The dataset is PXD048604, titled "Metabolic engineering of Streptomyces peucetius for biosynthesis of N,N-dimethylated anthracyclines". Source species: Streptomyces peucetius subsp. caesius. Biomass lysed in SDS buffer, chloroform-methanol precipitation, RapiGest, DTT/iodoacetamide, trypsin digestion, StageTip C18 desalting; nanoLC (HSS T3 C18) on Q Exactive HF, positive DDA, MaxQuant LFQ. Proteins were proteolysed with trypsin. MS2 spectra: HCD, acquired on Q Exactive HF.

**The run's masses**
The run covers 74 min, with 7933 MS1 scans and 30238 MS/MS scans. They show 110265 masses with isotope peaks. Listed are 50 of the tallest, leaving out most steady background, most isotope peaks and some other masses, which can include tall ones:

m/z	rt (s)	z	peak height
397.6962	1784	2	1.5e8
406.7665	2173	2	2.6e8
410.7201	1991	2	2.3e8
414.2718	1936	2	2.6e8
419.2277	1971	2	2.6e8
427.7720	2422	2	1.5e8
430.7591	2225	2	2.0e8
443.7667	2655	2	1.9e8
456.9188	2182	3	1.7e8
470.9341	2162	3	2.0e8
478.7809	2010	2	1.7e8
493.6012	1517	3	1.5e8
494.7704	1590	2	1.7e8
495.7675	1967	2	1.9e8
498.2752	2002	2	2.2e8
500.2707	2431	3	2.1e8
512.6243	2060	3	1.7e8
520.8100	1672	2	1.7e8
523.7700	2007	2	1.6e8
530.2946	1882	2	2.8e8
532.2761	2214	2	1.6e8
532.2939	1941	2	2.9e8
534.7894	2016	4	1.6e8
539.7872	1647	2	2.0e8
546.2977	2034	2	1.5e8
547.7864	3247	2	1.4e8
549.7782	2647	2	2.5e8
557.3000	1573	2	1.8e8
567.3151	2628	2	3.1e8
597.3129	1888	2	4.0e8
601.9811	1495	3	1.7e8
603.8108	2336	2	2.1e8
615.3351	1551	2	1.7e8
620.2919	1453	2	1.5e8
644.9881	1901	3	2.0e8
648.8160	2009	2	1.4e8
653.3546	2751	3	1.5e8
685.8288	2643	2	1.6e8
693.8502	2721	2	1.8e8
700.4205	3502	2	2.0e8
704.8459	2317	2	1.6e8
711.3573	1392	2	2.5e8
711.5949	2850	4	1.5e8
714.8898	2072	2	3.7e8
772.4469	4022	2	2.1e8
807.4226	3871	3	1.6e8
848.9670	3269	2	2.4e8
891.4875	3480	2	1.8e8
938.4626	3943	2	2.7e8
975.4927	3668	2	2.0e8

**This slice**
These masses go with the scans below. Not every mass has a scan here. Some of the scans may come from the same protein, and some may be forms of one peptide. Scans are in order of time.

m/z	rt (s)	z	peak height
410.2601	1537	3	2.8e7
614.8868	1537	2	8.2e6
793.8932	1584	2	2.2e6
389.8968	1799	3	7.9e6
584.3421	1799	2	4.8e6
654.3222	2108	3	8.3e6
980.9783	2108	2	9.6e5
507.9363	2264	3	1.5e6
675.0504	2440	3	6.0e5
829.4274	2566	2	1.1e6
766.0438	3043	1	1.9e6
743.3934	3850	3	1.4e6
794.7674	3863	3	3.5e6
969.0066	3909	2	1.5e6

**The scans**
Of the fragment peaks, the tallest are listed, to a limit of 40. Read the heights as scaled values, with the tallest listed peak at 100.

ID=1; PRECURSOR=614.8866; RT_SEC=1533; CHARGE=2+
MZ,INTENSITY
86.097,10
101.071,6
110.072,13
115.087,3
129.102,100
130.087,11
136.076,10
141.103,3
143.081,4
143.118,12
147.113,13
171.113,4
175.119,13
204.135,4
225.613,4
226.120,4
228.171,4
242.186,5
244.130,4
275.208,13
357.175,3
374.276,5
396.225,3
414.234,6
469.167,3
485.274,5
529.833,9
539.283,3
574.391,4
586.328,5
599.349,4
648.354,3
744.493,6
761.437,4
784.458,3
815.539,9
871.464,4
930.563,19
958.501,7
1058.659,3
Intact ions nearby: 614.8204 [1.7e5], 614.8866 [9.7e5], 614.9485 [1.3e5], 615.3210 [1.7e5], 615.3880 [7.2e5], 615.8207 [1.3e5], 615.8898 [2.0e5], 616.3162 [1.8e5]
Proposed peptide: GLKDAGITVVKK (prob. 0.99)
Fragment matches: Imm-L/I 86.097, y1-H2O 129.102, y1-NH3 130.087, a2 143.118, y1 147.113, b2 171.113, y2 275.208, int DAGI 357.175, y3 374.276, b4-H2O 396.225, b4 414.234, b5 485.274, y10^2 529.833, y5 574.391, y7 744.493, y8 815.539, y9 930.563, y10 1058.659

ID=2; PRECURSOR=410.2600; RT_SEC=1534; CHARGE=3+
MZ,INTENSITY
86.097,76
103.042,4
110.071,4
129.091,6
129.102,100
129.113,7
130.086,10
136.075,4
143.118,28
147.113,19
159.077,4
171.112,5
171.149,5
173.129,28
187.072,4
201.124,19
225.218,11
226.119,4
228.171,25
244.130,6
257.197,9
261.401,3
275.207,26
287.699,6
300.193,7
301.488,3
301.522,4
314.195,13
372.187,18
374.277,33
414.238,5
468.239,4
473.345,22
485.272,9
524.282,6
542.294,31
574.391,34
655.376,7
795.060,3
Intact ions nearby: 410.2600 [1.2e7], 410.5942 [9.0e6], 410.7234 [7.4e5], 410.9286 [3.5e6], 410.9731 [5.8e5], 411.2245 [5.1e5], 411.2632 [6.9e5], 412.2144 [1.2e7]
The same neutral mass as scan 1, at another charge and at about the same time. The peaks in common include scan 1's b2, b4, b5, y1, y2, y3 and y5.
Proposed peptide: GLKDAGITVVKK (prob. 0.99)
Fragment matches: Imm-L/I 86.097, y1-H2O 129.102, y1-NH3 130.086, a2 143.118, y1 147.113, int DA-CO 159.077, b2 171.112, int TV-CO 173.129, int DA 187.072, int TV 201.124, int VK 228.171, int KD 244.130, y2-H2O 257.197, y2 275.207, y5^2 287.699, int TVV 300.193, int KDAG 372.187, y3 374.277, b4 414.238, b5-NH3 468.239, y4 473.345, b5 485.272, b6-H2O 524.282, b6 542.294, y5 574.391, b7 655.376

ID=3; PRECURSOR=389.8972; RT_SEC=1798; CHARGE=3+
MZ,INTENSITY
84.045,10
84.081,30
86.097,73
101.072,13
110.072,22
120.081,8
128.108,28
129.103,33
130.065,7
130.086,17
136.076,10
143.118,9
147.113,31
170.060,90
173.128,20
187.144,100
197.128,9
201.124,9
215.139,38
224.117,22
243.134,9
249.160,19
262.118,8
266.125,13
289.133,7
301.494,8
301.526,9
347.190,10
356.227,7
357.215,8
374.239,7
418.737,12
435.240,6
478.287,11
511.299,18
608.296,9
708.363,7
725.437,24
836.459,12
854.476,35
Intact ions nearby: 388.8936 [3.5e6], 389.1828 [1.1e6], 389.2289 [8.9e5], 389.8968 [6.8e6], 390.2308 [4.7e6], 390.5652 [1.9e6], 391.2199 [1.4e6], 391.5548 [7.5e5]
Proposed peptide: VTIETLHQVK (prob. 0.99)
Fragment matches: Imm-E-H2O 84.045, Imm-K-NH3 84.081, Imm-L/I 86.097, Imm-Q 101.072, Imm-H 110.072, y1-H2O 129.103, y1-NH3 130.086, y1 147.113, a2 173.128, b2 201.124, y3-H2O 356.227, y3-NH3 357.215, y3 374.239, y7-H2O^2 418.737, y4 511.299, y6 725.437, y7-H2O 836.459, y7 854.476

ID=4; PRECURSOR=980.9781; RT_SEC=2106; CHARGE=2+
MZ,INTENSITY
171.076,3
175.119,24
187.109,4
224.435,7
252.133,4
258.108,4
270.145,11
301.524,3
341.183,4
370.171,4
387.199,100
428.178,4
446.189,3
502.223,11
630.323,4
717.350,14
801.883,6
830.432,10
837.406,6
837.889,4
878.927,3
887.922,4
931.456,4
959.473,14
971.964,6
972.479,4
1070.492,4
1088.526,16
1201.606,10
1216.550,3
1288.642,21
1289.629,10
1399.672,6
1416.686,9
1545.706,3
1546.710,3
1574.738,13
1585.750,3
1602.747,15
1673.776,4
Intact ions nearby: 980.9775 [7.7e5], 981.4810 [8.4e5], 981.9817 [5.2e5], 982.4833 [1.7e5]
Proposed peptide: VSTAGEQSLEELSKDPDR (prob. 0.99)
Fragment matches: y1 175.119, b2 187.109, int EQ 258.108, b3-H2O 270.145, b4-H2O 341.183, y3-NH3 370.171, y3 387.199, y4 502.223, y5 630.323, y6 717.350, y14^2 801.883, y7 830.432, y15^2 837.406, y16-H2O^2 878.927, y16^2 887.922, y17^2 931.456, y8 959.473, precursor-H2O^2 971.964, precursor-NH3^2 972.479, y9-H2O 1070.492, y9 1088.526, y10 1201.606, y11 1288.642, y12-NH3 1399.672, y12 1416.686, b15 1574.738, y14-NH3 1585.750, y14 1602.747, y15 1673.776

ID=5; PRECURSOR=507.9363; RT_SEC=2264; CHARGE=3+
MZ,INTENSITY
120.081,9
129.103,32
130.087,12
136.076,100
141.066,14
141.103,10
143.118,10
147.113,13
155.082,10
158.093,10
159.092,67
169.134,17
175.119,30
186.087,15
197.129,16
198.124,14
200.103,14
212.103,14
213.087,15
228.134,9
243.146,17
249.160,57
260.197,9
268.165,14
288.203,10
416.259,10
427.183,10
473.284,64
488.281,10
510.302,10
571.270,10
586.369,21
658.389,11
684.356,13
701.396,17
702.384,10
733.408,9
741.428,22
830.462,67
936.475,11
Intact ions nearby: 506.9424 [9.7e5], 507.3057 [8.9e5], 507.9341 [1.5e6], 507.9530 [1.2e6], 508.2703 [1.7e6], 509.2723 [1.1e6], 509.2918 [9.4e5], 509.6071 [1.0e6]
Proposed peptide: IYGTAWPSKEELK (prob. 0.75)
Fragment matches: y1-H2O 129.103, y1-NH3 130.087, Imm-Y 136.076, y1 147.113, Imm-W 159.092, a2 249.160, y2 260.197, int PSKEE 571.270, int PSKEEL 684.356, y6 733.408, y7 830.462

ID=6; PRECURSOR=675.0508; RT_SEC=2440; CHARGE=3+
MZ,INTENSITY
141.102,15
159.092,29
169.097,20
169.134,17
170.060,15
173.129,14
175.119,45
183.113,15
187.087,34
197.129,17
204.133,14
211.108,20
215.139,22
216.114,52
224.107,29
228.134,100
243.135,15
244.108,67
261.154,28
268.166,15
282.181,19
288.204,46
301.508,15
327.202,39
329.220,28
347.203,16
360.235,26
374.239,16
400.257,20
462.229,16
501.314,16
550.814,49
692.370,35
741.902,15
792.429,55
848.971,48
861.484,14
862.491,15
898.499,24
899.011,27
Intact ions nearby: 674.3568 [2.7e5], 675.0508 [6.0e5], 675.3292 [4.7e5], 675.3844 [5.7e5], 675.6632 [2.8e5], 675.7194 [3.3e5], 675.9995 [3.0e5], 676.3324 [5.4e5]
Proposed peptide: INVLTVPADQRDVLEK[+57.0215]R (prob. 0.75)
Fragment matches: int PA-CO 141.102, int PA 169.097, int VP-CO 169.134, y1 175.119, int VP 197.129, b2-NH3 211.108, int LT 215.139, b2 228.134, int LE 243.135, int VPA 268.166, b3 327.202, y2 360.235, y8^2 550.814, y11^2 692.370, y12^2 741.902, y13^2 792.429, y14^2 848.971, y15^2 898.499

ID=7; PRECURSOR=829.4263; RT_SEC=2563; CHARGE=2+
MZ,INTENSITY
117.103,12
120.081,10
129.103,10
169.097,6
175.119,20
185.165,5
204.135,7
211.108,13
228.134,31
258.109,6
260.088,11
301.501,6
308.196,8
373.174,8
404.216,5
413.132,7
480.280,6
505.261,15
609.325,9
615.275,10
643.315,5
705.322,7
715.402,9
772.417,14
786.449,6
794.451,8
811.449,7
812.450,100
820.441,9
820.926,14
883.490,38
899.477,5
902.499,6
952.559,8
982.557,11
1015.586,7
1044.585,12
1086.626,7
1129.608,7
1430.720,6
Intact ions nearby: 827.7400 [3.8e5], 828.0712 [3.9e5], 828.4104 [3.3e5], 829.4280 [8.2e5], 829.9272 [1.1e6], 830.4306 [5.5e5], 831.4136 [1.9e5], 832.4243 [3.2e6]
Proposed peptide: VQEGDFVAPPITAEGK (prob. 0.99)
Fragment matches: Imm-F 120.081, y1-H2O 129.103, int AP 169.097, y2 204.135, b2-NH3 211.108, b2 228.134, int QE 258.109, int PPI 308.196, y4 404.216, int PPITA 480.280, y5 505.261, int PPITAE 609.325, y7 715.402, y8-H2O 794.451, y8 812.450, y9 883.490, y10 982.557, y14 1430.720

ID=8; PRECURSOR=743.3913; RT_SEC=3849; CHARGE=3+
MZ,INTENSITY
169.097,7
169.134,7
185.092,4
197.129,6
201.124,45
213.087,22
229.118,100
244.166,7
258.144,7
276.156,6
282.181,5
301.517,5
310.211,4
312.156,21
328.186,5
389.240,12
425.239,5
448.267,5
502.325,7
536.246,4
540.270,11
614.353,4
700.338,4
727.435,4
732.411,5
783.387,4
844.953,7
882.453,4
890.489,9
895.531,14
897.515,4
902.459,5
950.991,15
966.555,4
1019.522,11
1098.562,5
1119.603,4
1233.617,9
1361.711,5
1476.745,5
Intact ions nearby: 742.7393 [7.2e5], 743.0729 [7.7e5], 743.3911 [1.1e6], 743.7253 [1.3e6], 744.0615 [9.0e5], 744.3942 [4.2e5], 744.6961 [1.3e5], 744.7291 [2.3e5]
Proposed peptide: VEVPDVLDKDVESATEILEK (prob. 0.99)
Fragment matches: int VP-CO 169.134, int PD-CO 185.092, int VP 197.129, a2 201.124, int PD 213.087, b2 229.118, y2-H2O 258.144, y2 276.156, int VPD 312.156, b3 328.186, y3 389.240, b4 425.239, y4 502.325, b5 540.270, y6 732.411, y15^2 844.953, y8 890.489, y16^2 902.459, y17^2 950.991, y9 1019.522, y11 1233.617, y12 1361.711, y13 1476.745

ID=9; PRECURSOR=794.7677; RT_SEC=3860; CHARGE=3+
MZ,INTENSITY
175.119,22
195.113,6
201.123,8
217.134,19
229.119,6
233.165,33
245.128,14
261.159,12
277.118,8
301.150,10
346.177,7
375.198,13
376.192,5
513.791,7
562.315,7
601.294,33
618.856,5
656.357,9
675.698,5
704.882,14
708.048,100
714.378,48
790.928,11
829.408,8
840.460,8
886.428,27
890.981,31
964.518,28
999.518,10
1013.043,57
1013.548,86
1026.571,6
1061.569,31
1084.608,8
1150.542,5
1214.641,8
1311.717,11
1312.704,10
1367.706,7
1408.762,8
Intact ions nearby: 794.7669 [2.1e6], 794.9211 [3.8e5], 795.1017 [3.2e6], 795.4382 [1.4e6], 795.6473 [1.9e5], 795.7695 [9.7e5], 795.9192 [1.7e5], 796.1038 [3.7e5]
Proposed peptide: FLPPFTVGRPSALLGDLPEAER (prob. 0.99)
Fragment matches: y1 175.119, int PP 195.113, int TV 201.123, int PF-CO 217.134, int DL 229.119, a2 233.165, int PF 245.128, b2 261.159, y5^2 301.150, int PFT 346.177, y3 375.198, y5 601.294, y19^3 675.698, y20^3 708.048, y6 714.378, y15^2 790.928, y7 829.408, y16^2 840.460, y8 886.428, y17^2 890.981, y18^2 964.518, y9 999.518, y19^2 1013.043, y19^2 13C 1013.548, y20^2 1061.569, y13 1367.706

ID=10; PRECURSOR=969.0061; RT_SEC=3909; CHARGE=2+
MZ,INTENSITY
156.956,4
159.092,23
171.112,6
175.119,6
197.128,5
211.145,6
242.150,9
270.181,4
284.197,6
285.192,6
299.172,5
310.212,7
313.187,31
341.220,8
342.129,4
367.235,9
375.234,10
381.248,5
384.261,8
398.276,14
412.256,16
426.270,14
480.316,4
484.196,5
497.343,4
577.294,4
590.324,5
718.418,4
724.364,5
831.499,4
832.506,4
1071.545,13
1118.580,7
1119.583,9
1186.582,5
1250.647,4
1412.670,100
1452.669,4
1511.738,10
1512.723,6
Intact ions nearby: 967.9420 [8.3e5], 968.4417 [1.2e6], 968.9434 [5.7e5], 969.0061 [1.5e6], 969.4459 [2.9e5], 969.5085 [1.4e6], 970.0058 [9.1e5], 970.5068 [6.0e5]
Proposed peptide: AAIGLVPEDSFLFSDTVR (prob. 0.99)
Fragment matches: int IG 171.112, y1 175.119, int VP 197.128, int AIG 242.150, int GLV 270.181, int IGL 284.197, a4 285.192, int LVP 310.212, b4 313.187, int PED 342.129, int GLVP 367.235, y3 375.234, a5 398.276, b5 426.270, y5 577.294, y6 724.364, y9 1071.545, y10 1186.582, y12 1412.670, y13 1511.738

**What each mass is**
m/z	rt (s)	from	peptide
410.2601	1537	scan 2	GLKDAGITVVKK
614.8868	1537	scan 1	GLKDAGITVVKK
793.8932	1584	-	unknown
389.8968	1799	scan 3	VTIETLHQVK
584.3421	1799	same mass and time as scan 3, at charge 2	VTIETLHQVK
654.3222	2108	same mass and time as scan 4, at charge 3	VSTAGEQSLEELSKDPDR
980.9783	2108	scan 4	VSTAGEQSLEELSKDPDR
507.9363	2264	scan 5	IYGTAWPSKEELK (uncertain)
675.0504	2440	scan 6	INVLTVPADQRDVLEK[+57.0215]R (uncertain)
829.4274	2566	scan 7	VQEGDFVAPPITAEGK
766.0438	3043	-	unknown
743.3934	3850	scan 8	VEVPDVLDKDVESATEILEK
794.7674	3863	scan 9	FLPPFTVGRPSALLGDLPEAER
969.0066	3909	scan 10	AAIGLVPEDSFLFSDTVR